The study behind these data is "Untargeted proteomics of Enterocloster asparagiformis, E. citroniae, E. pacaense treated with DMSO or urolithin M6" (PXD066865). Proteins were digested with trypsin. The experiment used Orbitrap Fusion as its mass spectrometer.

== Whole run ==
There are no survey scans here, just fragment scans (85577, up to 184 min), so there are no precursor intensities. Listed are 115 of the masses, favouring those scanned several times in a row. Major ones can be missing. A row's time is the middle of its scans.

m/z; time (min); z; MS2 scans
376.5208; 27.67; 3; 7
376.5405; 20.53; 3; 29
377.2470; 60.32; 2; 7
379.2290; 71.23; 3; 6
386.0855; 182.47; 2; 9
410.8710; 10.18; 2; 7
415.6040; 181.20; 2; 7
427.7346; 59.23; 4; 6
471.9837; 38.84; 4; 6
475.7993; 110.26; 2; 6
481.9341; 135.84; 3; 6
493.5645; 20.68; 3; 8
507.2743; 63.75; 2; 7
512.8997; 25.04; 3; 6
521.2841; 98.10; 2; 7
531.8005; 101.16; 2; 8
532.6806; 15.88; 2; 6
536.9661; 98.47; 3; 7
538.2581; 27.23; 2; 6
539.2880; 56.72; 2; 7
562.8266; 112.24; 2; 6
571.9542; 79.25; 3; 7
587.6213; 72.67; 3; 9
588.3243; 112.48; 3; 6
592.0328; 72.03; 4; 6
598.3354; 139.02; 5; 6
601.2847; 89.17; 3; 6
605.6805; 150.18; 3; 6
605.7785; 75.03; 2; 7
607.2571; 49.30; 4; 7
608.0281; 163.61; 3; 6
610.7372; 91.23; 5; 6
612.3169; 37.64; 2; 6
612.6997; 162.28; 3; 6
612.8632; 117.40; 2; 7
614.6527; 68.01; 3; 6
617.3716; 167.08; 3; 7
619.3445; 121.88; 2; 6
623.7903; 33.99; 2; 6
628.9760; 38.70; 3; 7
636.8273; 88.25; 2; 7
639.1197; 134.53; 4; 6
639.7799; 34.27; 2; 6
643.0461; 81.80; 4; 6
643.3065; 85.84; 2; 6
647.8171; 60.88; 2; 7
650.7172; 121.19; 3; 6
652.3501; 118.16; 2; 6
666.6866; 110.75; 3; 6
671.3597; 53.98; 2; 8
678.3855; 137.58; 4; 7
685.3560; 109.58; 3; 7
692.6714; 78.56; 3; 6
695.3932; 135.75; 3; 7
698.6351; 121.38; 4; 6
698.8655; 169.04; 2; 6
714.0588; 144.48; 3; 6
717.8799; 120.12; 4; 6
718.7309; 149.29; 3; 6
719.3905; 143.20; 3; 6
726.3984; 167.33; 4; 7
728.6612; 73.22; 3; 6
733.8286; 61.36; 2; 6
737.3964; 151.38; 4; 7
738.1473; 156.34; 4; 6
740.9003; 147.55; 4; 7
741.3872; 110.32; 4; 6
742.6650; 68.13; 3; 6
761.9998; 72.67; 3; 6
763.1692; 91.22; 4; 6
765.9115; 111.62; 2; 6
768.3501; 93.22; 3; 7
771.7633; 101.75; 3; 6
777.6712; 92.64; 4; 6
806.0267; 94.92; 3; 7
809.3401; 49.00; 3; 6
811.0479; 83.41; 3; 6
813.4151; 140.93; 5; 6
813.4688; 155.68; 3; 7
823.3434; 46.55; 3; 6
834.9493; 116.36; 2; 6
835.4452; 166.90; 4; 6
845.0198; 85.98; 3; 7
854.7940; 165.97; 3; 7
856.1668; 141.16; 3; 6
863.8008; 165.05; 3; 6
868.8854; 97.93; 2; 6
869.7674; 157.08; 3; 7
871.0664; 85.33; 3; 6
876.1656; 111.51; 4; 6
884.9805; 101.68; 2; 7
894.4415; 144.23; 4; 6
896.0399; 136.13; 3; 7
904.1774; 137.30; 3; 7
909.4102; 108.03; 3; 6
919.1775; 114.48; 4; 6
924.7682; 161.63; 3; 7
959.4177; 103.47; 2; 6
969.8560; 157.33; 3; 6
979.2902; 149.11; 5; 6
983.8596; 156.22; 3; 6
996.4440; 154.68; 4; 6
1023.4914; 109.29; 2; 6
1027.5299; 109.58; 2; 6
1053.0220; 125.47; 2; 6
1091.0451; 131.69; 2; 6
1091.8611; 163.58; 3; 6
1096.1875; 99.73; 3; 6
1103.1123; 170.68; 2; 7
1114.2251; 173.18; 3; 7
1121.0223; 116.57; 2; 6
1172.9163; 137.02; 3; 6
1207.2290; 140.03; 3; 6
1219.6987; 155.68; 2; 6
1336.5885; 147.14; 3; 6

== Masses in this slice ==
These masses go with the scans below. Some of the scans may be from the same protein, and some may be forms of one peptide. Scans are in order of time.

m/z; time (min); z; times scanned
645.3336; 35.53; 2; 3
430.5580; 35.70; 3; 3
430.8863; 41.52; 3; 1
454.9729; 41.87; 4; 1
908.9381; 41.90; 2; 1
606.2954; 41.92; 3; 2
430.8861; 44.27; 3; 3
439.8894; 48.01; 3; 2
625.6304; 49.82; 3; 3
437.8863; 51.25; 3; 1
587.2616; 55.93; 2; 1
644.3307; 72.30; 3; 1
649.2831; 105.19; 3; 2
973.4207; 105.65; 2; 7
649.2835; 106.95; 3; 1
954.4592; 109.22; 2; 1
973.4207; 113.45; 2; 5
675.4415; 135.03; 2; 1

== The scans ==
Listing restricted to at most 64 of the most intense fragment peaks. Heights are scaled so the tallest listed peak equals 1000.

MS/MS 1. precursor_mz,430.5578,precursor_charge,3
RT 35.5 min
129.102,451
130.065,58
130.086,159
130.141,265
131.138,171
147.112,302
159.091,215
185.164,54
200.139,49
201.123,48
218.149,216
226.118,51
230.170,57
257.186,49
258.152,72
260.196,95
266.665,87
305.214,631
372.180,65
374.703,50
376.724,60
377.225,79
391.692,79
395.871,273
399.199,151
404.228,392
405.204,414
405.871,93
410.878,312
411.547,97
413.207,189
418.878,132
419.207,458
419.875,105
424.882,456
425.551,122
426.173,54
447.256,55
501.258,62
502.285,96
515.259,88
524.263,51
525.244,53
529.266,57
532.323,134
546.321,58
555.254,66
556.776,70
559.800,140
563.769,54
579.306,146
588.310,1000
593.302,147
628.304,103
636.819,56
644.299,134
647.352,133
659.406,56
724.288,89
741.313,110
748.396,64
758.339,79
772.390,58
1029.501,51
Proposed sequence: NGDRVTDKWAK 0.99
Source protein: Glucan-binding YG repeat protein (ABID13_002364, A0ABV2FXG7, Enterocloster citroniae)
Matched peaks: 147.112 -> y1+ +K, 218.149 -> y2+ +A, 404.228 -> y3+ +W, 532.323 -> y4+ +K, 266.665 -> y4++, 647.352 -> y5+ +D, 748.396 -> y6+ +T, 374.703 -> y6++, 502.285 -> y8++ +RV, 559.800 -> y9++ +D, 588.310 -> y10++ +G, 758.339 -> b7+, 129.102 -> y1-H2O+, 130.086 -> y1-NH3+, 200.139 -> y2-H2O+, 201.123 -> y2-NH3+, 258.152 -> y4-NH3++, 579.306 -> y10-H2O++, 426.173 -> b4-NH3+, 525.244 -> b5-NH3+, 741.313 -> b7-NH3+, 563.769 -> b10-NH3++, 424.882 -> precursor-NH3+++, 159.091 -> W immonium

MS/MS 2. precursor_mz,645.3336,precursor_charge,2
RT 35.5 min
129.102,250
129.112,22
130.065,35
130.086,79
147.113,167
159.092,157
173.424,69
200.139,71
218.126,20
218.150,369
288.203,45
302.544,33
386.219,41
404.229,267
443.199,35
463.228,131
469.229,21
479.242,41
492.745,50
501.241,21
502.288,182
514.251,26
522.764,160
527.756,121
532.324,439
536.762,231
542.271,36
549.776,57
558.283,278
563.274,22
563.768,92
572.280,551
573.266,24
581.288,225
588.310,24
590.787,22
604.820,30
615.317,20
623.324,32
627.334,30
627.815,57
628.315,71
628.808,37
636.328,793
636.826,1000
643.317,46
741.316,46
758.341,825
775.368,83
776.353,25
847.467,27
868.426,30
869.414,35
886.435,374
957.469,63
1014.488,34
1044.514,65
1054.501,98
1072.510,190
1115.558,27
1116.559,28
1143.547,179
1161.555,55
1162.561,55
Same neutral mass as scan 1, at another charge and at about the same time. Recurring here: that scan's b7+, y1+, y2+, y3+, y4+, y8++ and y10++.
Proposed sequence: NGDRVTDKWAK 0.99
Source protein: Glucan-binding YG repeat protein (ABID13_002364, A0ABV2FXG7, Enterocloster citroniae)
Matched peaks: 147.113 -> y1+ +K, 218.150 -> y2+ +A, 404.229 -> y3+ +W, 532.324 -> y4+ +K, 847.467 -> y7+ +VTD, 502.288 -> y8++ +R, 588.310 -> y10++ +GD, 443.199 -> b4+, 542.271 -> b5+ +V, 643.317 -> b6+ +T, 758.341 -> b7+ +D, 886.435 -> b8+ +K, 1072.510 -> b9+ +W, 536.762 -> b9++, 1143.547 -> b10+ +A, 572.280 -> b10++, 129.102 -> y1-H2O+, 130.086 -> y1-NH3+, 200.139 -> y2-H2O+, 386.219 -> y3-H2O+, 741.316 -> b7-NH3+, 868.426 -> b8-H2O+, 869.414 -> b8-NH3+, 1054.501 -> b9-H2O+, 527.756 -> b9-H2O++, 563.274 -> b10-H2O++, 563.768 -> b10-NH3++, 615.317 -> a6+, 1044.514 -> a9+, 1115.558 -> a10+, 636.328 -> precursor-H2O++, 636.826 -> precursor-NH3++, 501.241 -> int(DKWA), 129.112 -> R immonium, 159.092 -> W immonium, 1116.559 -> a10+ M+1

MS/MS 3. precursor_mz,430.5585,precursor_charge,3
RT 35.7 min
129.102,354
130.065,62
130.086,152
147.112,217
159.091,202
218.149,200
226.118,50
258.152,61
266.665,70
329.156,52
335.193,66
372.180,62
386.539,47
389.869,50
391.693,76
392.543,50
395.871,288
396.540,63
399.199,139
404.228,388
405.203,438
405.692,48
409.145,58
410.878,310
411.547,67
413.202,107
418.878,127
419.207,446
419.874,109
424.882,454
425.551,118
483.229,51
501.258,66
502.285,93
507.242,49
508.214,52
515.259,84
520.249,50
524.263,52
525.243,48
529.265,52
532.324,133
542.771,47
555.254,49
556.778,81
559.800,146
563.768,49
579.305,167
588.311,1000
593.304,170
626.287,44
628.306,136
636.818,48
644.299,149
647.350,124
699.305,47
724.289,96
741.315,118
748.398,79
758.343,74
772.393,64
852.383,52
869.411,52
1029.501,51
Same neutral mass as scan 2, at another charge and at about the same time. Shared peaks include scan 2's b7+, y1+, y2+, y3+, y4+, y8++ and y10++.
Proposed sequence: NGDRVTDKWAK 0.99
Source protein: Glucan-binding YG repeat protein (ABID13_002364, A0ABV2FXG7, Enterocloster citroniae)
Matched peaks: 147.112 -> y1+ +K, 218.149 -> y2+ +A, 404.228 -> y3+ +W, 532.324 -> y4+ +K, 266.665 -> y4++, 647.350 -> y5+ +D, 748.398 -> y6+ +T, 502.285 -> y8++ +RV, 335.193 -> y8+++, 559.800 -> y9++ +D, 588.311 -> y10++ +G, 392.543 -> y10+++, 758.343 -> b7+, 129.102 -> y1-H2O+, 130.086 -> y1-NH3+, 258.152 -> y4-NH3++, 579.305 -> y10-H2O++, 525.243 -> b5-NH3+, 626.287 -> b6-NH3+, 741.315 -> b7-NH3+, 869.411 -> b8-NH3+, 563.768 -> b10-NH3++, 424.882 -> precursor-NH3+++, 329.156 -> int(GDR), 159.091 -> W immonium

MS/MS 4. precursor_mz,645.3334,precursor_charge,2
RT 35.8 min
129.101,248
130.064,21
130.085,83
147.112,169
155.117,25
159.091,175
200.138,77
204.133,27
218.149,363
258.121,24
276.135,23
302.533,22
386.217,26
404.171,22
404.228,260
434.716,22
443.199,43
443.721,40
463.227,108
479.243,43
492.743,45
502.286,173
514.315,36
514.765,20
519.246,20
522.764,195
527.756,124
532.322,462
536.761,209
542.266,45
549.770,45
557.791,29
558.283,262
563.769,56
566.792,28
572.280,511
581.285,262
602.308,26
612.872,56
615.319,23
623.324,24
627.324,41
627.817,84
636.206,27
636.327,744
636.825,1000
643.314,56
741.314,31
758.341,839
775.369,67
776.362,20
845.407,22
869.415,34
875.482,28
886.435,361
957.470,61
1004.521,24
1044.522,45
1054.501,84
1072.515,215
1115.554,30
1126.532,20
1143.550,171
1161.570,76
The same precursor as scan 2 and at about the same time. The peaks in common include scan 2's b9++, b10+, b10++, y1+, y2+, y3+, y4+ and y8++.
Proposed sequence: NGDRVTDKWAK 0.99
Source protein: Glucan-binding YG repeat protein (ABID13_002364, A0ABV2FXG7, Enterocloster citroniae)
Matched peaks: 147.112 -> y1+ +K, 218.149 -> y2+ +A, 404.228 -> y3+ +W, 532.322 -> y4+ +K, 502.286 -> y8++, 443.199 -> b4+, 542.266 -> b5+ +V, 643.314 -> b6+ +T, 758.341 -> b7+ +D, 886.435 -> b8+ +K, 443.721 -> b8++, 1072.515 -> b9+ +W, 536.761 -> b9++, 1143.550 -> b10+ +A, 572.280 -> b10++, 129.101 -> y1-H2O+, 130.085 -> y1-NH3+, 200.138 -> y2-H2O+, 386.217 -> y3-H2O+, 514.315 -> y4-H2O+, 741.314 -> b7-NH3+, 869.415 -> b8-NH3+, 434.716 -> b8-H2O++, 1054.501 -> b9-H2O+, 527.756 -> b9-H2O++, 1126.532 -> b10-NH3+, 563.769 -> b10-NH3++, 615.319 -> a6+, 1044.522 -> a9+, 1115.554 -> a10+, 636.327 -> precursor-H2O++, 258.121 -> int(WA), 159.091 -> W immonium, 636.825 -> precursor-H2O++ M+1

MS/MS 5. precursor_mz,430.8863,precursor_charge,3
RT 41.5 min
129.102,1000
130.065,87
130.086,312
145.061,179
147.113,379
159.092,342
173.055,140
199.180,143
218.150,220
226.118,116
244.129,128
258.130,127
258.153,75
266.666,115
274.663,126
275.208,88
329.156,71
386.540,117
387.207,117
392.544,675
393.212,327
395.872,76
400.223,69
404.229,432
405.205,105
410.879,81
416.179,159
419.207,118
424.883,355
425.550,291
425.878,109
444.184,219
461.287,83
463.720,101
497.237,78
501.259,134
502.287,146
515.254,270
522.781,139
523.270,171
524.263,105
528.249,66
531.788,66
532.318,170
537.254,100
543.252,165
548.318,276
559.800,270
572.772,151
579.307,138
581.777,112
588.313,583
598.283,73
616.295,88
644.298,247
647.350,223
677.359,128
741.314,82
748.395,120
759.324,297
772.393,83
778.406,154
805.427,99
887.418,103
Against scan 3, the neutral mass is about 0.98 Da heavier. Recurring here: scan 3's y4+, y4++, y5+, y6+, y8++, y9++, y10++ and y10+++. Shifted by that mass: that scan's b7+ to 759.324.
Proposed sequence: N(deam)GDRVTDKWAK 0.99
Source protein: Glucan-binding YG repeat protein (ABID13_002364, A0ABV2FXG7, Enterocloster citroniae)
Matched peaks: 147.113 -> y1+ +K, 218.150 -> y2+ +A, 404.229 -> y3+ +W, 532.318 -> y4+ +K, 266.666 -> y4++, 647.350 -> y5+ +D, 748.395 -> y6+ +T, 502.287 -> y8++ +RV, 559.800 -> y9++ +D, 588.313 -> y10++ +G, 392.544 -> y10+++, 173.055 -> b2+ +N(deam)G, 444.184 -> b4+ +DR, 543.252 -> b5+ +V, 644.298 -> b6+ +T, 759.324 -> b7+ +D, 887.418 -> b8+ +K, 537.254 -> b9++ +W, 572.772 -> b10++ +A, 129.102 -> y1-H2O+, 130.086 -> y1-NH3+, 258.153 -> y4-NH3++, 579.307 -> y10-H2O++, 741.314 -> b7-H2O+, 528.249 -> b9-H2O++, 145.061 -> a2+, 515.254 -> a5+, 424.883 -> precursor-H2O+++, 244.129 -> int(DK), 329.156 -> int(GDR), 159.092 -> W immonium

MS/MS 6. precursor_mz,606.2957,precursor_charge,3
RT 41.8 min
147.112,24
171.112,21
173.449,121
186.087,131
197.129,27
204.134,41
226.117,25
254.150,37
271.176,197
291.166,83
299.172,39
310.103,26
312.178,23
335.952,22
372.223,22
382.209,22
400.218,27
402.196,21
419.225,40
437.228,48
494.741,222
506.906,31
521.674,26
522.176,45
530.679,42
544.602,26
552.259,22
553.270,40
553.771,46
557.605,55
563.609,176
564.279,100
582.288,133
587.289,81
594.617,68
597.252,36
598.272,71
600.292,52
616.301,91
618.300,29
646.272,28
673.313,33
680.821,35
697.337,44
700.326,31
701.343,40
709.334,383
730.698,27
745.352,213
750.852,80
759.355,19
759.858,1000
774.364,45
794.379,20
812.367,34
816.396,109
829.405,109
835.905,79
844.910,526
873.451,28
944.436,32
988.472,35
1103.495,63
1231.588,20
Proposed sequence: GAGLTGEKDDKYYQSGK 0.99
Source protein: a variant or close relative of Glucan-binding YG repeat protein (ABID13_002364, A0ABV2FXG7, Enterocloster citroniae)
Matched peaks: 147.112 -> y1+ +K, 204.134 -> y2+ +G, 291.166 -> y3+ +S, 419.225 -> y4+ +Q, 582.288 -> y5+ +Y, 745.352 -> y6+ +Y, 873.451 -> y7+ +K, 437.228 -> y7++, 988.472 -> y8+ +D, 494.741 -> y8++, 1103.495 -> y9+ +D, 552.259 -> y9++, 1231.588 -> y10+ +K, 616.301 -> y10++, 680.821 -> y11++ +E, 709.334 -> y12++ +G, 759.858 -> y13++ +T, 816.396 -> y14++ +L, 544.602 -> y14+++, 844.910 -> y15++ +G, 563.609 -> y15+++, 587.289 -> y16+++ +A, 186.087 -> b3+ +GAG, 299.172 -> b4+ +L, 400.218 -> b5+ +T, 829.405 -> b9+, 944.436 -> b10+ +D, 618.300 -> b12++ +KY, 402.196 -> y4-NH3+, 564.279 -> y5-H2O+, 700.326 -> y12-H2O++, 750.852 -> y13-H2O++, 835.905 -> y15-H2O++, 382.209 -> b5-H2O+, 271.176 -> a4+, 372.223 -> a5+, 600.292 -> precursor-H2O+++, 171.112 -> int(GL)

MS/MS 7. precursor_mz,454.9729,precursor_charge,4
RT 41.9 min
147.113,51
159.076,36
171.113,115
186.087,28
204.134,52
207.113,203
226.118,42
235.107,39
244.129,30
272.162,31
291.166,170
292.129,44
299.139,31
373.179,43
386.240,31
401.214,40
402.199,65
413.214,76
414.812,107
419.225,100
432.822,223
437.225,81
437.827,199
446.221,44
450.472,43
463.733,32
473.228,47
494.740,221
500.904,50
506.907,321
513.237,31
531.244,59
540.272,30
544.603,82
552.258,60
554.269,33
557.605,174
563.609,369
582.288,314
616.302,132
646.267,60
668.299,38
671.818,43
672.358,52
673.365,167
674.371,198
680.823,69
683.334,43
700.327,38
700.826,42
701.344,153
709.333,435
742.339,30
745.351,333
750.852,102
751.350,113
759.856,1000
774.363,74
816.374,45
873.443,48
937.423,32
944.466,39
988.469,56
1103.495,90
Same neutral mass as scan 6, at another charge and at about the same time. Recurring here: scan 6's y9+, y9++, y10++, y11++, y12++, y13++, y14+++ and y15+++.
Proposed sequence: GAGLTGEKDDKYYQSGK 0.99
Source protein: a variant or close relative of Glucan-binding YG repeat protein (ABID13_002364, A0ABV2FXG7, Enterocloster citroniae)
Matched peaks: 147.113 -> y1+ +K, 204.134 -> y2+ +G, 291.166 -> y3+ +S, 419.225 -> y4+ +Q, 582.288 -> y5+ +Y, 745.351 -> y6+ +Y, 373.179 -> y6++, 873.443 -> y7+ +K, 437.225 -> y7++, 988.469 -> y8+ +D, 494.740 -> y8++, 1103.495 -> y9+ +D, 552.258 -> y9++, 616.302 -> y10++ +K, 680.823 -> y11++ +E, 709.333 -> y12++ +G, 473.228 -> y12+++, 759.856 -> y13++ +T, 506.907 -> y13+++, 544.603 -> y14+++ +L, 563.609 -> y15+++ +G, 186.087 -> b3+ +GAG, 401.214 -> y4-H2O+, 402.199 -> y4-NH3+, 671.818 -> y11-H2O++, 700.327 -> y12-H2O++, 700.826 -> y12-NH3++, 750.852 -> y13-H2O++, 751.350 -> y13-NH3++, 450.472 -> precursor-H2O++++, 159.076 -> int(TG), 171.113 -> int(GL), 244.129 -> int(KD), 272.162 -> int(GLT), 292.129 -> int(YQ)

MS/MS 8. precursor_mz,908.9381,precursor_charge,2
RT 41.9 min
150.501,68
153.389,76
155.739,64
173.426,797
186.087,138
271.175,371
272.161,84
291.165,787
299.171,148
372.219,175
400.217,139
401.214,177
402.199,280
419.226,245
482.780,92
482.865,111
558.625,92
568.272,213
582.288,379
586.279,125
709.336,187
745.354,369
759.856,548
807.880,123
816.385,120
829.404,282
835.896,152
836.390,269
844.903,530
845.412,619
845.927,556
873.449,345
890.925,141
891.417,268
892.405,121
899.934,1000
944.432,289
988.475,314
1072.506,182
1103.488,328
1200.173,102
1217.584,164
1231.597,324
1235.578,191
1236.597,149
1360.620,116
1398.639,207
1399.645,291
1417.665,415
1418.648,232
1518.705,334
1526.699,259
Same neutral mass as scan 7, at another charge and at about the same time. Recurring here: scan 7's y4+, y5+, y6+, y7+, y8+, y9+, y12++ and y13++.
Proposed sequence: GAGLTGEKDDKYYQSGK 0.99
Source protein: a variant or close relative of Glucan-binding YG repeat protein (ABID13_002364, A0ABV2FXG7, Enterocloster citroniae)
Matched peaks: 291.165 -> y3+ +SGK, 419.226 -> y4+ +Q, 582.288 -> y5+ +Y, 745.354 -> y6+ +Y, 873.449 -> y7+ +K, 988.475 -> y8+ +D, 1103.488 -> y9+ +D, 1231.597 -> y10+ +K, 1360.620 -> y11+ +E, 1417.665 -> y12+ +G, 709.336 -> y12++, 1518.705 -> y13+ +T, 759.856 -> y13++, 816.385 -> y14++ +L, 844.903 -> y15++ +G, 186.087 -> b3+ +GAG, 299.171 -> b4+ +L, 400.217 -> b5+ +T, 586.279 -> b7+ +GE, 829.404 -> b9+ +KD, 944.432 -> b10+ +D, 1072.506 -> b11+ +K, 1235.578 -> b12+ +Y, 1398.639 -> b13+ +Y, 1526.699 -> b14+ +Q, 835.896 -> b16++ +SG, 401.214 -> y4-H2O+, 402.199 -> y4-NH3+, 1399.645 -> y12-H2O+, 807.880 -> y14-NH3++, 836.390 -> y15-NH3++, 568.272 -> b7-H2O+, 1217.584 -> b12-H2O+, 271.175 -> a4+, 899.934 -> precursor-H2O++, 272.161 -> int(GLT), 845.412 -> y15++ M+1

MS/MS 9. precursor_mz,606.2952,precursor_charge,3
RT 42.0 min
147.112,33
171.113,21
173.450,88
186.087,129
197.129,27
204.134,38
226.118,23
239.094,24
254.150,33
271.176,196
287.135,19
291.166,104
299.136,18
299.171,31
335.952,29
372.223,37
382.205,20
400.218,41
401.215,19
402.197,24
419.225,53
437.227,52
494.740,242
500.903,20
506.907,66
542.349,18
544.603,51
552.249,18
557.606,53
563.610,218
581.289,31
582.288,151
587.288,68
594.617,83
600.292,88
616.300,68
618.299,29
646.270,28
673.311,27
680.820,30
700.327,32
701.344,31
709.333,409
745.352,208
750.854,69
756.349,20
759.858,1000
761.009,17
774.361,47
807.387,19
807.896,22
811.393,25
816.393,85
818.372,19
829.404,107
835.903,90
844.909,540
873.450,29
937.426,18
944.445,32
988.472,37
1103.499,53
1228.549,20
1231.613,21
The same neutral mass as scan 7, at another charge and at about the same time. The peaks in common include that scan's y9+, y9++, y10++, y11++, y12++, y13++, y14+++ and y15+++.
Proposed sequence: GAGLTGEKDDKYYQSGK 0.99
Source protein: a variant or close relative of Glucan-binding YG repeat protein (ABID13_002364, A0ABV2FXG7, Enterocloster citroniae)
Matched peaks: 147.112 -> y1+ +K, 204.134 -> y2+ +G, 291.166 -> y3+ +S, 419.225 -> y4+ +Q, 582.288 -> y5+ +Y, 745.352 -> y6+ +Y, 873.450 -> y7+ +K, 437.227 -> y7++, 988.472 -> y8+ +D, 494.740 -> y8++, 1103.499 -> y9+ +D, 552.249 -> y9++, 616.300 -> y10++ +K, 680.820 -> y11++ +E, 709.333 -> y12++ +G, 759.858 -> y13++ +T, 816.393 -> y14++ +L, 544.603 -> y14+++, 844.909 -> y15++ +G, 563.610 -> y15+++, 587.288 -> y16+++ +A, 186.087 -> b3+ +GAG, 299.171 -> b4+ +L, 400.218 -> b5+ +T, 829.404 -> b9+, 618.299 -> b12++ +DKY, 401.215 -> y4-H2O+, 402.197 -> y4-NH3+, 700.327 -> y12-H2O++, 750.854 -> y13-H2O++, 835.903 -> y15-H2O++, 382.205 -> b5-H2O+, 811.393 -> b9-H2O+, 271.176 -> a4+, 372.223 -> a5+, 600.292 -> precursor-H2O+++, 171.113 -> int(GL)

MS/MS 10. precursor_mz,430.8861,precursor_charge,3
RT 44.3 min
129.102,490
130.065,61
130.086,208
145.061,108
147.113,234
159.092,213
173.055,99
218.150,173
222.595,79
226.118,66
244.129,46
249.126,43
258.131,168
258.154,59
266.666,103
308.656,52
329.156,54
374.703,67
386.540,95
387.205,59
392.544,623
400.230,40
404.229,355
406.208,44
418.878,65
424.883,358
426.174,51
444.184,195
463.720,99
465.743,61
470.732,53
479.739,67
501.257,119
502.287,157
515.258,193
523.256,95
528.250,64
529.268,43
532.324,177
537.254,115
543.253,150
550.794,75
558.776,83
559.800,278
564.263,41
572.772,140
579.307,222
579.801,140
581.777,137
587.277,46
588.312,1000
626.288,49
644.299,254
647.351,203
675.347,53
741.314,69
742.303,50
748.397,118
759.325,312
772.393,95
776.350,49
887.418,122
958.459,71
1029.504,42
Same precursor as scan 5, but 3 min later. Recurring here: scan 5's y4+, y4++, y5+, y6+, y8++, y9++, y10++ and y10+++.
Proposed sequence: N(deam)GDRVTDKWAK 0.99
Source protein: Glucan-binding YG repeat protein (ABID13_002364, A0ABV2FXG7, Enterocloster citroniae)
Matched peaks: 147.113 -> y1+ +K, 218.150 -> y2+ +A, 404.229 -> y3+ +W, 532.324 -> y4+ +K, 266.666 -> y4++, 647.351 -> y5+ +D, 748.397 -> y6+ +T, 374.703 -> y6++, 502.287 -> y8++ +RV, 559.800 -> y9++ +D, 588.312 -> y10++ +G, 392.544 -> y10+++, 173.055 -> b2+ +N(deam)G, 444.184 -> b4+ +DR, 222.595 -> b4++, 543.253 -> b5+ +V, 644.299 -> b6+ +T, 759.325 -> b7+ +D, 887.418 -> b8+ +K, 537.254 -> b9++ +W, 572.772 -> b10++ +A, 129.102 -> y1-H2O+, 130.086 -> y1-NH3+, 387.205 -> y3-NH3+, 258.154 -> y4-NH3++, 550.794 -> y9-H2O++, 579.307 -> y10-H2O++, 579.801 -> y10-NH3++, 426.174 -> b4-H2O+, 626.288 -> b6-H2O+, 741.314 -> b7-H2O+, 742.303 -> b7-NH3+, 528.250 -> b9-H2O++, 564.263 -> b10-NH3++, 145.061 -> a2+, 515.258 -> a5+, 424.883 -> precursor-H2O+++, 244.129 -> int(DK), 329.156 -> int(GDR), 159.092 -> W immonium

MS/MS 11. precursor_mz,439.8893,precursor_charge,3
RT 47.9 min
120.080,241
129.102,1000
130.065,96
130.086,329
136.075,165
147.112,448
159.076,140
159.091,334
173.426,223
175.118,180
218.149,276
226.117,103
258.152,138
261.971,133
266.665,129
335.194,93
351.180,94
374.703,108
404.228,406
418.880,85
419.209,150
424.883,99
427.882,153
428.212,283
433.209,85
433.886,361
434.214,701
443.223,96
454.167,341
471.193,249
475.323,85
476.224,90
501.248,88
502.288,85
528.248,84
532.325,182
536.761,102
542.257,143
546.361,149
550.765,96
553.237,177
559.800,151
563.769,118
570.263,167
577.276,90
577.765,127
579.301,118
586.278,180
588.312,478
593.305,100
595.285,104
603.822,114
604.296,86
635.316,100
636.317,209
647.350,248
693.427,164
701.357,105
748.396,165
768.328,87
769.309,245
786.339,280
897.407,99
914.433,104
Against scan 3, this peptide measures about 27.99 Da heavier. Recurring here: that scan's y4+, y4++, y5+, y6+, y8++, y8+++, y9++ and y10++. Moved by the same mass: scan 3's b7+ to 786.339.
Proposed sequence: (fo)-NGDRVTDKWAK 0.90
Source protein: Glucan-binding YG repeat protein (ABID13_002364, A0ABV2FXG7, Enterocloster citroniae)
Matched peaks: 147.112 -> y1+ +K, 218.149 -> y2+ +A, 404.228 -> y3+ +W, 532.325 -> y4+ +K, 266.665 -> y4++, 647.350 -> y5+ +D, 748.396 -> y6+ +T, 374.703 -> y6++, 502.288 -> y8++ +RV, 335.194 -> y8+++, 559.800 -> y9++ +D, 588.312 -> y10++ +G, 471.193 -> b4+, 570.263 -> b5+ +V, 786.339 -> b7+ +TD, 914.433 -> b8+ +K, 586.278 -> b10++ +WA, 129.102 -> y1-H2O+, 130.086 -> y1-NH3+, 258.152 -> y4-NH3++, 579.301 -> y10-H2O++, 454.167 -> b4-NH3+, 553.237 -> b5-NH3+, 768.328 -> b7-H2O+, 769.309 -> b7-NH3+, 897.407 -> b8-NH3+, 577.276 -> b10-H2O++, 577.765 -> b10-NH3++, 433.886 -> precursor-H2O+++, 434.214 -> precursor-NH3+++, 501.248 -> int(DKWA), 159.091 -> W immonium

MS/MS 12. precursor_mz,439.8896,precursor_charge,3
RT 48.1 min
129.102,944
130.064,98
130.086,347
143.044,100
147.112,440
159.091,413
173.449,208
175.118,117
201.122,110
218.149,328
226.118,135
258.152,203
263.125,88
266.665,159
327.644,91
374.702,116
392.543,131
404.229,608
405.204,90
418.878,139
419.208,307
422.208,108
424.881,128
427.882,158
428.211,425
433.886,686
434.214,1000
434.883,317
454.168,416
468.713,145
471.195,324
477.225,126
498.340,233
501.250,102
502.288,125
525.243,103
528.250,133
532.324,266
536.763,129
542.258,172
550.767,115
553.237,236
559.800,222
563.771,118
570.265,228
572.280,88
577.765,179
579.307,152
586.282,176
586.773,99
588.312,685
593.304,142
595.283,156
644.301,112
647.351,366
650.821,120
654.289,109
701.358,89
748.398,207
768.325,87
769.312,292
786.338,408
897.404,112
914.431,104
The same precursor as scan 11 and at about the same time. Shared peaks include scan 11's y4+, y4++, y5+, y6+, y6++, y8++, y9++ and y10++.
Proposed sequence: (fo)-NGDRVTDKWAK 0.85; alternatively something unlisted 0.15
Source protein: Glucan-binding YG repeat protein (ABID13_002364, A0ABV2FXG7, Enterocloster citroniae)
Matched peaks: 147.112 -> y1+ +K, 218.149 -> y2+ +A, 404.229 -> y3+ +W, 532.324 -> y4+ +K, 266.665 -> y4++, 647.351 -> y5+ +D, 748.398 -> y6+ +T, 374.702 -> y6++, 502.288 -> y8++ +RV, 559.800 -> y9++ +D, 588.312 -> y10++ +G, 392.543 -> y10+++, 143.044 -> b1+ +(fo)-N, 471.195 -> b4+ +GDR, 570.265 -> b5+ +V, 786.338 -> b7+ +TD, 914.431 -> b8+ +K, 586.282 -> b10++ +WA, 129.102 -> y1-H2O+, 130.086 -> y1-NH3+, 201.122 -> y2-NH3+, 258.152 -> y4-NH3++, 579.307 -> y10-H2O++, 454.168 -> b4-NH3+, 553.237 -> b5-NH3+, 654.289 -> b6-NH3+, 327.644 -> b6-NH3++, 768.325 -> b7-H2O+, 769.312 -> b7-NH3+, 897.404 -> b8-NH3+, 577.765 -> b10-NH3++, 433.886 -> precursor-H2O+++, 434.214 -> precursor-NH3+++, 159.091 -> W immonium

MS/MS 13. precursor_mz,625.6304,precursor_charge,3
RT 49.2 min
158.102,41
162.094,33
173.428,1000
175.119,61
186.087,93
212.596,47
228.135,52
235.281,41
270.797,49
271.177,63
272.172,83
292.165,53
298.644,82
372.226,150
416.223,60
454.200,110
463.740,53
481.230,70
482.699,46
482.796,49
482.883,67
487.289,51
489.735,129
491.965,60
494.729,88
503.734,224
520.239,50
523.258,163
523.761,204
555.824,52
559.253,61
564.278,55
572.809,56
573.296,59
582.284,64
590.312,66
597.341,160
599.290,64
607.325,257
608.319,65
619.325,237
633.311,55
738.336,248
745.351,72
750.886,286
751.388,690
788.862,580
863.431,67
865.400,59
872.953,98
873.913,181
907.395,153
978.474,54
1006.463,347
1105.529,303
Proposed sequence: GAGLTGEKDDK(cm)YYQSGK 0.20; alternatively GAGLTGEK(cm)DDKYYQSGK 0.20; alternatively something unlisted 0.60
Source protein: a variant or close relative of Glucan-binding YG repeat protein (ABID13_002364, A0ABV2FXG7, Enterocloster citroniae), if the peptide is right
Matched peaks (top candidate): 582.284 -> y5+, 745.351 -> y6+ +Y, 738.336 -> y12++, 788.862 -> y13++ +T, 873.913 -> y15++ +GL, 186.087 -> b3+ +GAG, 564.278 -> y5-H2O+, 865.400 -> y15-NH3++

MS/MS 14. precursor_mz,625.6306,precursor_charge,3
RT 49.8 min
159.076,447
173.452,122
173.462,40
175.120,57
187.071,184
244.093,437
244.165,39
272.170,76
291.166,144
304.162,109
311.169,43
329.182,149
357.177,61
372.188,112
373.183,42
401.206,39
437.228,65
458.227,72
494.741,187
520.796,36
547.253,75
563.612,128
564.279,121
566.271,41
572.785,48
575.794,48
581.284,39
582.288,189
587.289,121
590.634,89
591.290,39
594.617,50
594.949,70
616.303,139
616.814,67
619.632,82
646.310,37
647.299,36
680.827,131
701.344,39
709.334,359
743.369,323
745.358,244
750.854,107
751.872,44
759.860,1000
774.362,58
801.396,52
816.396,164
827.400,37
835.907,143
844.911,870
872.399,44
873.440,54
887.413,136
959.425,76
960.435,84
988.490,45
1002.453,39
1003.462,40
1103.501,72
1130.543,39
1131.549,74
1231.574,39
Proposed sequence: none found

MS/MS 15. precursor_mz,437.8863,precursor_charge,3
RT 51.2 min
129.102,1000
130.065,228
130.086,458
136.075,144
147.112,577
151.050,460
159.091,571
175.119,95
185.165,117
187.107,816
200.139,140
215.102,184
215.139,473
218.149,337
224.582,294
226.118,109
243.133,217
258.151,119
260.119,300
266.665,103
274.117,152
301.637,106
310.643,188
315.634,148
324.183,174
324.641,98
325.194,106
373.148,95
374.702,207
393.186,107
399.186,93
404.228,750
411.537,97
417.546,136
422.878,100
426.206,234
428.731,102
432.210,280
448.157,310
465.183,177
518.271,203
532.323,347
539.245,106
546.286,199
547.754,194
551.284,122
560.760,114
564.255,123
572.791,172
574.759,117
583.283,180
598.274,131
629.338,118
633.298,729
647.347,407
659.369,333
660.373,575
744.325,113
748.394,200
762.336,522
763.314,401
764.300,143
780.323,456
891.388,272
Against scan 3, the neutral mass is about 21.98 Da heavier. The peaks in common include scan 3's y1+, y2+, y3+, y4+, y4++, y5+ and y6+. Shifted by that mass: scan 3's b7+ to 780.323.
Proposed sequence: NGDRVTDKWAK with a sodium ion in place of a proton (+21.982 Da) (unlocalised) 0.90
Source protein: Glucan-binding YG repeat protein (ABID13_002364, A0ABV2FXG7, Enterocloster citroniae)
Matched peaks: 147.112 -> y1+ +K, 218.149 -> y2+ +A, 404.228 -> y3+ +W, 532.323 -> y4+ +K, 266.665 -> y4++, 647.347 -> y5+ +D, 324.183 -> y5++, 748.394 -> y6+ +T, 374.702 -> y6++, 465.183 -> b4+, 564.255 -> b5+ +V, 780.323 -> b7+ +TD, 547.754 -> b9++ +KW, 129.102 -> y1-H2O+, 130.086 -> y1-NH3+, 200.139 -> y2-H2O+, 258.151 -> y4-NH3++, 629.338 -> y5-H2O+, 448.157 -> b4-NH3+, 224.582 -> b4-NH3++, 274.117 -> b5-NH3++, 324.641 -> b6-NH3++, 891.388 -> b8-NH3+, 539.245 -> b9-NH3++, 574.759 -> b10-NH3++, 432.210 -> precursor-NH3+++, 393.186 -> int(D(na)RV), 159.091 -> W immonium

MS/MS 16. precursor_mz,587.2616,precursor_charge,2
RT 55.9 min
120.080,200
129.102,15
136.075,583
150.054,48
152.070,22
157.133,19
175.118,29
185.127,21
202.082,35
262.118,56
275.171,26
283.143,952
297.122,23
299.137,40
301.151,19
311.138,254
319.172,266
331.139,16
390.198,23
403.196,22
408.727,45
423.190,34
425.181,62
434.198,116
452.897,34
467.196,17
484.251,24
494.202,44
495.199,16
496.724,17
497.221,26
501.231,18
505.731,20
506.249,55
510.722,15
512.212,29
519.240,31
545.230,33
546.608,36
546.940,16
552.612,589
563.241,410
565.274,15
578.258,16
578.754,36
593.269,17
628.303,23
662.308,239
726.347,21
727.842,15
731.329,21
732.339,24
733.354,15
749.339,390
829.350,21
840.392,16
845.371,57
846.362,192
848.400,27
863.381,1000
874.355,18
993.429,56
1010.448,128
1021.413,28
Proposed sequence: YFNSVEDGSR 0.99
Source protein: a variant or close relative of Glucan-binding YG repeat protein (ABID13_002364, A0ABV2FXG7, Enterocloster citroniae)
Matched peaks: 175.118 -> y1+ +R, 319.172 -> y3+ +GS, 434.198 -> y4+ +D, 563.241 -> y5+ +E, 662.308 -> y6+ +V, 749.339 -> y7+ +S, 863.381 -> y8+ +N, 1010.448 -> y9+ +F, 505.731 -> y9++, 311.138 -> b2+ +YF, 425.181 -> b3+ +N, 512.212 -> b4+ +S, 545.230 -> y5-H2O+, 731.329 -> y7-H2O+, 845.371 -> y8-H2O+, 846.362 -> y8-NH3+, 423.190 -> y8-H2O++, 993.429 -> y9-NH3+, 496.724 -> y9-H2O++, 497.221 -> y9-NH3++, 494.202 -> b4-H2O+, 593.269 -> b5-H2O+, 283.143 -> a2+, 578.258 -> precursor-H2O++, 202.082 -> int(NS), 262.118 -> int(FN), 301.151 -> int(NSV), 120.080 -> F immonium, 136.075 -> Y immonium

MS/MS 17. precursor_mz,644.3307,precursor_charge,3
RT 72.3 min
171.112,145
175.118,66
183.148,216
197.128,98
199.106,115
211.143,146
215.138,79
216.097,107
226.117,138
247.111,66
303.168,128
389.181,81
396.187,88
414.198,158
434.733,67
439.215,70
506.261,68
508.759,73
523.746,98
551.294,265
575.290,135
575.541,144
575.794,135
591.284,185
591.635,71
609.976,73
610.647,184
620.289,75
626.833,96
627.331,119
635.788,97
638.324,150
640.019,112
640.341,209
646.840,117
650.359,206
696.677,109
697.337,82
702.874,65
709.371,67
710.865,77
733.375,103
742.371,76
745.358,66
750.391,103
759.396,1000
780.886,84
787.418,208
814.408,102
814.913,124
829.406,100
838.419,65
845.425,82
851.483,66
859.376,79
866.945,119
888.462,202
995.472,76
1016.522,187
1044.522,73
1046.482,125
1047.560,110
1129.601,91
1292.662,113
Proposed sequence: TPSQPQYIQTHVGVGYR 0.99
Source protein: Stage 0 sporulation protein A homolog (ABID13_000523, A0A3E2VJD6, Enterocloster citroniae)
Matched peaks: 175.118 -> y1+ +R, 551.294 -> y5+, 650.359 -> y6+ +V, 787.418 -> y7+ +H, 888.462 -> y8+ +T, 1016.522 -> y9+ +Q, 508.759 -> y9++, 1129.601 -> y10+ +I, 1292.662 -> y11+ +Y, 646.840 -> y11++, 710.865 -> y12++ +Q, 759.396 -> y13++ +P, 866.945 -> y15++ +SQ, 610.647 -> y16+++ +P, 199.106 -> b2+ +TP, 414.198 -> b4+ +SQ, 750.391 -> y13-H2O++, 814.408 -> y14-H2O++, 814.913 -> y14-NH3++, 396.187 -> b4-H2O+, 171.112 -> a2+, 638.324 -> precursor-H2O+++, 216.097 -> int(SQ), 226.117 -> int(QP), 389.181 -> int(PQY), 506.261 -> int(YIQT)

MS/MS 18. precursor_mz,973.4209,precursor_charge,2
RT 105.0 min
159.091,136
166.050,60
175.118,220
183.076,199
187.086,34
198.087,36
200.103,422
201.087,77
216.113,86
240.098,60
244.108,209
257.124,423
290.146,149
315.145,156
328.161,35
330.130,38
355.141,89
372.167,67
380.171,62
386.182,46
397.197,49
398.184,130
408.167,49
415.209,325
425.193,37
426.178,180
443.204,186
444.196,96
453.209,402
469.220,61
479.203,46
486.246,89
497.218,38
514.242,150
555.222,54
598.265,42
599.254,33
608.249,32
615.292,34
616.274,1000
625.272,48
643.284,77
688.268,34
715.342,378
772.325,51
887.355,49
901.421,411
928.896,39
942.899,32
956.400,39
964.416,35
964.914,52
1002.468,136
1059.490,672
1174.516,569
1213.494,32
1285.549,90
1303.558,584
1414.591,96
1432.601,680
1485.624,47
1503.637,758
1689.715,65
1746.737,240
Proposed sequence: AQGWAEEDGTWVYYDR 0.99
Source protein: Glucan-binding YG repeat protein (ABID13_002364, A0ABV2FXG7, Enterocloster citroniae)
Matched peaks: 175.118 -> y1+ +R, 290.146 -> y2+ +D, 453.209 -> y3+ +Y, 616.274 -> y4+ +Y, 715.342 -> y5+ +V, 901.421 -> y6+ +W, 1002.468 -> y7+ +T, 1059.490 -> y8+ +G, 1174.516 -> y9+ +D, 1303.558 -> y10+ +E, 1432.601 -> y11+ +E, 1503.637 -> y12+ +A, 1689.715 -> y13+ +W, 1746.737 -> y14+ +G, 200.103 -> b2+ +AQ, 257.124 -> b3+ +G, 443.204 -> b4+ +W, 514.242 -> b5+ +A, 643.284 -> b6+ +E, 772.325 -> b7+ +E, 887.355 -> b8+ +D, 598.265 -> y4-H2O+, 1285.549 -> y10-H2O+, 1414.591 -> y11-H2O+, 1485.624 -> y12-H2O+, 928.896 -> y15-H2O++, 183.076 -> b2-NH3+, 240.098 -> b3-NH3+, 425.193 -> b4-H2O+, 426.178 -> b4-NH3+, 497.218 -> b5-NH3+, 625.272 -> b6-H2O+, 1213.494 -> b11-H2O+, 415.209 -> a4+, 486.246 -> a5+, 615.292 -> a6+, 964.416 -> precursor-H2O++, 964.914 -> precursor-NH3++, 201.087 -> int(AE), 216.113 -> int(GW-CO), 244.108 -> int(GW), 315.145 -> int(GWA), 330.130 -> int(AEE), 372.167 -> int(QGW), 159.091 -> W immonium

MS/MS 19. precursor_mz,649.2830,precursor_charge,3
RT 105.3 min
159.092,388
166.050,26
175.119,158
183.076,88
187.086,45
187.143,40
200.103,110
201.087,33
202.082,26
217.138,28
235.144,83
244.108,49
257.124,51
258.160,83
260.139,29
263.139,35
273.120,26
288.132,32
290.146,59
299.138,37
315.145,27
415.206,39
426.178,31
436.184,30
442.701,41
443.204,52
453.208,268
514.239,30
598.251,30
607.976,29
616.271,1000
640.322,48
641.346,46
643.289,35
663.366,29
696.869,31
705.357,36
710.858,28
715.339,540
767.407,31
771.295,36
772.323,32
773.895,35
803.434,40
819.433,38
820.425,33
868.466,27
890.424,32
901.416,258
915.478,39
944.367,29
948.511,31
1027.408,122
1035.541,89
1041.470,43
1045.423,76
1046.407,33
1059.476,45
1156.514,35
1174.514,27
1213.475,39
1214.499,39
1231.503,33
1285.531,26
The same neutral mass as scan 18, in a different charge state and at about the same time. Shared peaks include that scan's y1+, y2+, y3+, y4+, y5+, y6+, y8+ and y9+.
Proposed sequence: AQGWAEEDGTWVYYDR 0.99
Source protein: Glucan-binding YG repeat protein (ABID13_002364, A0ABV2FXG7, Enterocloster citroniae)
Matched peaks: 175.119 -> y1+ +R, 290.146 -> y2+ +D, 453.208 -> y3+ +Y, 616.271 -> y4+ +Y, 715.339 -> y5+ +V, 901.416 -> y6+ +W, 1059.476 -> y8+ +GT, 1174.514 -> y9+ +D, 200.103 -> b2+ +AQ, 257.124 -> b3+ +G, 443.204 -> b4+ +W, 514.239 -> b5+ +A, 643.289 -> b6+ +E, 772.323 -> b7+ +E, 944.367 -> b9+ +DG, 1045.423 -> b10+ +T, 1231.503 -> b11+ +W, 273.120 -> y2-NH3+, 436.184 -> y3-NH3+, 442.701 -> y6-NH3++, 1041.470 -> y8-H2O+, 1156.514 -> y9-H2O+, 1285.531 -> y10-H2O+, 183.076 -> b2-NH3+, 426.178 -> b4-NH3+, 1027.408 -> b10-H2O+, 1213.475 -> b11-H2O+, 415.206 -> a4+, 201.087 -> int(AE), 235.144 -> int(VY-CO), 244.108 -> int(GW), 260.139 -> int(TW-CO), 263.139 -> int(VY), 288.132 -> int(TW), 315.145 -> int(GWA), 159.092 -> W immonium

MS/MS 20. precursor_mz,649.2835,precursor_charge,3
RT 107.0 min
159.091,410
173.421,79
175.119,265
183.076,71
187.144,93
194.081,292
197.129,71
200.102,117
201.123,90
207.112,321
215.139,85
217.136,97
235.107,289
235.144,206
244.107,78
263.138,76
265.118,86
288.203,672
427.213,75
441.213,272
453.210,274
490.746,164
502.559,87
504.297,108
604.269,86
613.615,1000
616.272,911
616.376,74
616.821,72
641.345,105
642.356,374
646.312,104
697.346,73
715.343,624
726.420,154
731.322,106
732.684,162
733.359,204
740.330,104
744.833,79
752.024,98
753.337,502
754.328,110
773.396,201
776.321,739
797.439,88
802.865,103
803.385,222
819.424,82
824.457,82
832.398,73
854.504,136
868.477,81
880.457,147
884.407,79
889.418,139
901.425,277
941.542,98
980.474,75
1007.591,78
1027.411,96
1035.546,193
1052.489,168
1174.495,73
The same neutral mass as scan 18, in a different charge state, but 2 min later. The peaks in common include scan 18's b2+, y1+, y3+, y4+, y5+, y6+ and y9+.
Proposed sequence: AQGWAEEDGTWVYYDR 0.90
Source protein: Glucan-binding YG repeat protein (ABID13_002364, A0ABV2FXG7, Enterocloster citroniae)
Matched peaks: 175.119 -> y1+ +R, 453.210 -> y3+ +YD, 616.272 -> y4+ +Y, 715.343 -> y5+ +V, 901.425 -> y6+ +W, 1174.495 -> y9+ +DGT, 200.102 -> b2+ +AQ, 884.407 -> y6-NH3+, 183.076 -> b2-NH3+, 754.328 -> b7-H2O+, 1027.411 -> b10-H2O+, 159.091 -> W immonium

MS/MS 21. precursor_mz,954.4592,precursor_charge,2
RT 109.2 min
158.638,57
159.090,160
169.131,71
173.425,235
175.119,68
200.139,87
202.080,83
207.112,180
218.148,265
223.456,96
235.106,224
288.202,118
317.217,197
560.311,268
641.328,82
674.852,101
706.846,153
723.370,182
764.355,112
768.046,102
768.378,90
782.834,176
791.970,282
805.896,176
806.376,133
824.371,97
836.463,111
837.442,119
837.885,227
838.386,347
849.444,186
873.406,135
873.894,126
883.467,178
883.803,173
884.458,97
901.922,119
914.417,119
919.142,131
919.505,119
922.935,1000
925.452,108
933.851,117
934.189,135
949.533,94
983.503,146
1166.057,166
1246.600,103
Proposed sequence: YAFDEEGKMLYGWVAK selected as M+1 0.90
Source protein: a variant or close relative of Glucan-binding YG repeat protein (ABID13_002364, A0ABV2FXG7, Enterocloster citroniae)
Matched peaks: 218.148 -> y2+ +AK, 317.217 -> y3+ +V, 560.311 -> y5+ +GW, 723.370 -> y6+ +Y, 836.463 -> y7+ +L, 641.328 -> y11++, 235.106 -> b2+ +YA, 200.139 -> y2-H2O+, 207.112 -> a2+, 159.090 -> W immonium

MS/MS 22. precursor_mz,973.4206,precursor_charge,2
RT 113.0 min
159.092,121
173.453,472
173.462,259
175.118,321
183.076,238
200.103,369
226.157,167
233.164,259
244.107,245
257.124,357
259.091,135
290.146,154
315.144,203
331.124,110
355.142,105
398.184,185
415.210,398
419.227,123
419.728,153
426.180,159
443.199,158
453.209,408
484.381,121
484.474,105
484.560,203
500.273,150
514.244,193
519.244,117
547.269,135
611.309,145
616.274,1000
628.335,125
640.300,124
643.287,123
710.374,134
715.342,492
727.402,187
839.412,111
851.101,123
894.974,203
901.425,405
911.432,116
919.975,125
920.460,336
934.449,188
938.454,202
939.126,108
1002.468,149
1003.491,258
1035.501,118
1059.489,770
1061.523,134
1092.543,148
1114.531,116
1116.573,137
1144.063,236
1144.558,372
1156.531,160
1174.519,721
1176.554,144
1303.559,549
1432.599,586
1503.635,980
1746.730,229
The same neutral mass as scan 19, in a different charge state, but 8 min later. The peaks in common include that scan's y1+, y2+, y3+, y4+, y5+, y6+, y8+ and y9+.
Proposed sequence: AQGWAEEDGTWVYYDR 0.99
Source protein: Glucan-binding YG repeat protein (ABID13_002364, A0ABV2FXG7, Enterocloster citroniae)
Matched peaks: 175.118 -> y1+ +R, 290.146 -> y2+ +D, 453.209 -> y3+ +Y, 616.274 -> y4+ +Y, 715.342 -> y5+ +V, 901.425 -> y6+ +W, 1002.468 -> y7+ +T, 1059.489 -> y8+ +G, 1174.519 -> y9+ +D, 1303.559 -> y10+ +E, 1432.599 -> y11+ +E, 1503.635 -> y12+ +A, 1746.730 -> y14+ +GW, 200.103 -> b2+ +AQ, 257.124 -> b3+ +G, 443.199 -> b4+ +W, 514.244 -> b5+ +A, 643.287 -> b6+ +E, 183.076 -> b2-NH3+, 426.180 -> b4-NH3+, 415.210 -> a4+, 244.107 -> int(GW), 259.091 -> int(EE), 315.144 -> int(GWA), 159.092 -> W immonium

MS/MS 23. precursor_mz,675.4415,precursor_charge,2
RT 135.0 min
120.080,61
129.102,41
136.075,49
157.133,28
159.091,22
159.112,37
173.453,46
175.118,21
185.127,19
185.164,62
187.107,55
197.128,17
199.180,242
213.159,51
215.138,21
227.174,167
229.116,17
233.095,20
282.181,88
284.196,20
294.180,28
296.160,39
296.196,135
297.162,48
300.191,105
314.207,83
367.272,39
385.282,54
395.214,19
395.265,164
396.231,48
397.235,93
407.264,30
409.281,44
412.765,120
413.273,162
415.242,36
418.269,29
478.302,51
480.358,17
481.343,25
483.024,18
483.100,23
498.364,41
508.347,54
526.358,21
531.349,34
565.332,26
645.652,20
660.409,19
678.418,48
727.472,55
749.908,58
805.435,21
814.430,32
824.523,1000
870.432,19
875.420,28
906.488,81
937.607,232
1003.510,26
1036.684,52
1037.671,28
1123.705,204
Proposed sequence: LLSVLPPVIASLK 0.99
Source protein: AAA family ATPase (GPL26_25305, A0A3E2V2B2, Enterocloster citroniae)
Matched peaks: 418.269 -> y4+, 531.349 -> y5+ +I, 727.472 -> y7+ +PV, 824.523 -> y8+ +P, 412.765 -> y8++, 937.607 -> y9+ +L, 1036.684 -> y10+ +V, 1123.705 -> y11+ +S, 227.174 -> b2+ +LL, 314.207 -> b3+ +S, 413.273 -> b4+ +V, 526.358 -> b5+ +L, 129.102 -> y1-H2O+, 296.196 -> b3-H2O+, 395.265 -> b4-H2O+, 508.347 -> b5-H2O+, 199.180 -> a2+, 385.282 -> a4+, 498.364 -> a5+, 157.133 -> int(IA-CO), 159.112 -> int(SV-CO), 185.127 -> int(IA), 185.164 -> int(VL-CO), 187.107 -> int(SV), 197.128 -> int(PV), 213.159 -> int(VL), 282.181 -> int(LSV-H2O), 284.196 -> int(VIA), 294.180 -> int(PPV), 300.191 -> int(LSV), 407.264 -> int(VLPP), 478.302 -> int(PPVIA), 565.332 -> int(PPVIAS)

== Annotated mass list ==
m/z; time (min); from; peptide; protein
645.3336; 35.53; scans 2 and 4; NGDRVTDKWAK; Glucan-binding YG repeat protein (A0ABV2FXG7)
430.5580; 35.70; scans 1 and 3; NGDRVTDKWAK; Glucan-binding YG repeat protein (A0ABV2FXG7)
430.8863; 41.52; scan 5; N(deam)GDRVTDKWAK; Glucan-binding YG repeat protein (A0ABV2FXG7)
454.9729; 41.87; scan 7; GAGLTGEKDDKYYQSGK; a variant or close relative of Glucan-binding YG repeat protein (A0ABV2FXG7)
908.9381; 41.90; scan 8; GAGLTGEKDDKYYQSGK; a variant or close relative of Glucan-binding YG repeat protein (A0ABV2FXG7)
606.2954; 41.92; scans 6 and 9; GAGLTGEKDDKYYQSGK; a variant or close relative of Glucan-binding YG repeat protein (A0ABV2FXG7)
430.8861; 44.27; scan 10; N(deam)GDRVTDKWAK; Glucan-binding YG repeat protein (A0ABV2FXG7)
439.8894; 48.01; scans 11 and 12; (fo)-NGDRVTDKWAK; Glucan-binding YG repeat protein (A0ABV2FXG7)
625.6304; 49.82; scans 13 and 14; GAGLTGEKDDK(cm)YYQSGK (only a guess); a variant or close relative of Glucan-binding YG repeat protein (A0ABV2FXG7), if the peptide is right
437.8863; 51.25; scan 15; NGDRVTDKWAK with a sodium ion in place of a proton (+21.982 Da) (unlocalised); Glucan-binding YG repeat protein (A0ABV2FXG7)
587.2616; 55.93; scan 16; YFNSVEDGSR; a variant or close relative of Glucan-binding YG repeat protein (A0ABV2FXG7)
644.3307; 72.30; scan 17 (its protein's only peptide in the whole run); TPSQPQYIQTHVGVGYR; Stage 0 sporulation protein A homolog (A0A3E2VJD6) (rests on one peptide)
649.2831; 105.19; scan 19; AQGWAEEDGTWVYYDR; Glucan-binding YG repeat protein (A0ABV2FXG7)
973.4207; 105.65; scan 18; AQGWAEEDGTWVYYDR; Glucan-binding YG repeat protein (A0ABV2FXG7)
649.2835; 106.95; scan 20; AQGWAEEDGTWVYYDR; Glucan-binding YG repeat protein (A0ABV2FXG7)
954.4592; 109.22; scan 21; YAFDEEGKMLYGWVAK selected as M+1; a variant or close relative of Glucan-binding YG repeat protein (A0ABV2FXG7)
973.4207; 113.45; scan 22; AQGWAEEDGTWVYYDR; Glucan-binding YG repeat protein (A0ABV2FXG7)
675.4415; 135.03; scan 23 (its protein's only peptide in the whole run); LLSVLPPVIASLK; AAA family ATPase (A0A3E2V2B2) (rests on one peptide)

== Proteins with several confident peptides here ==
- Scans 1, 2, 3, 4, 5, 6, 7, 8, 9, 10, 11, 12, 15, 16, 18, 19, 20, 21 and 22: 5 peptides of Glucan-binding YG repeat protein (ABID13_002364, A0ABV2FXG7, Enterocloster citroniae) or of its close relatives. Scan 13 may belong here too.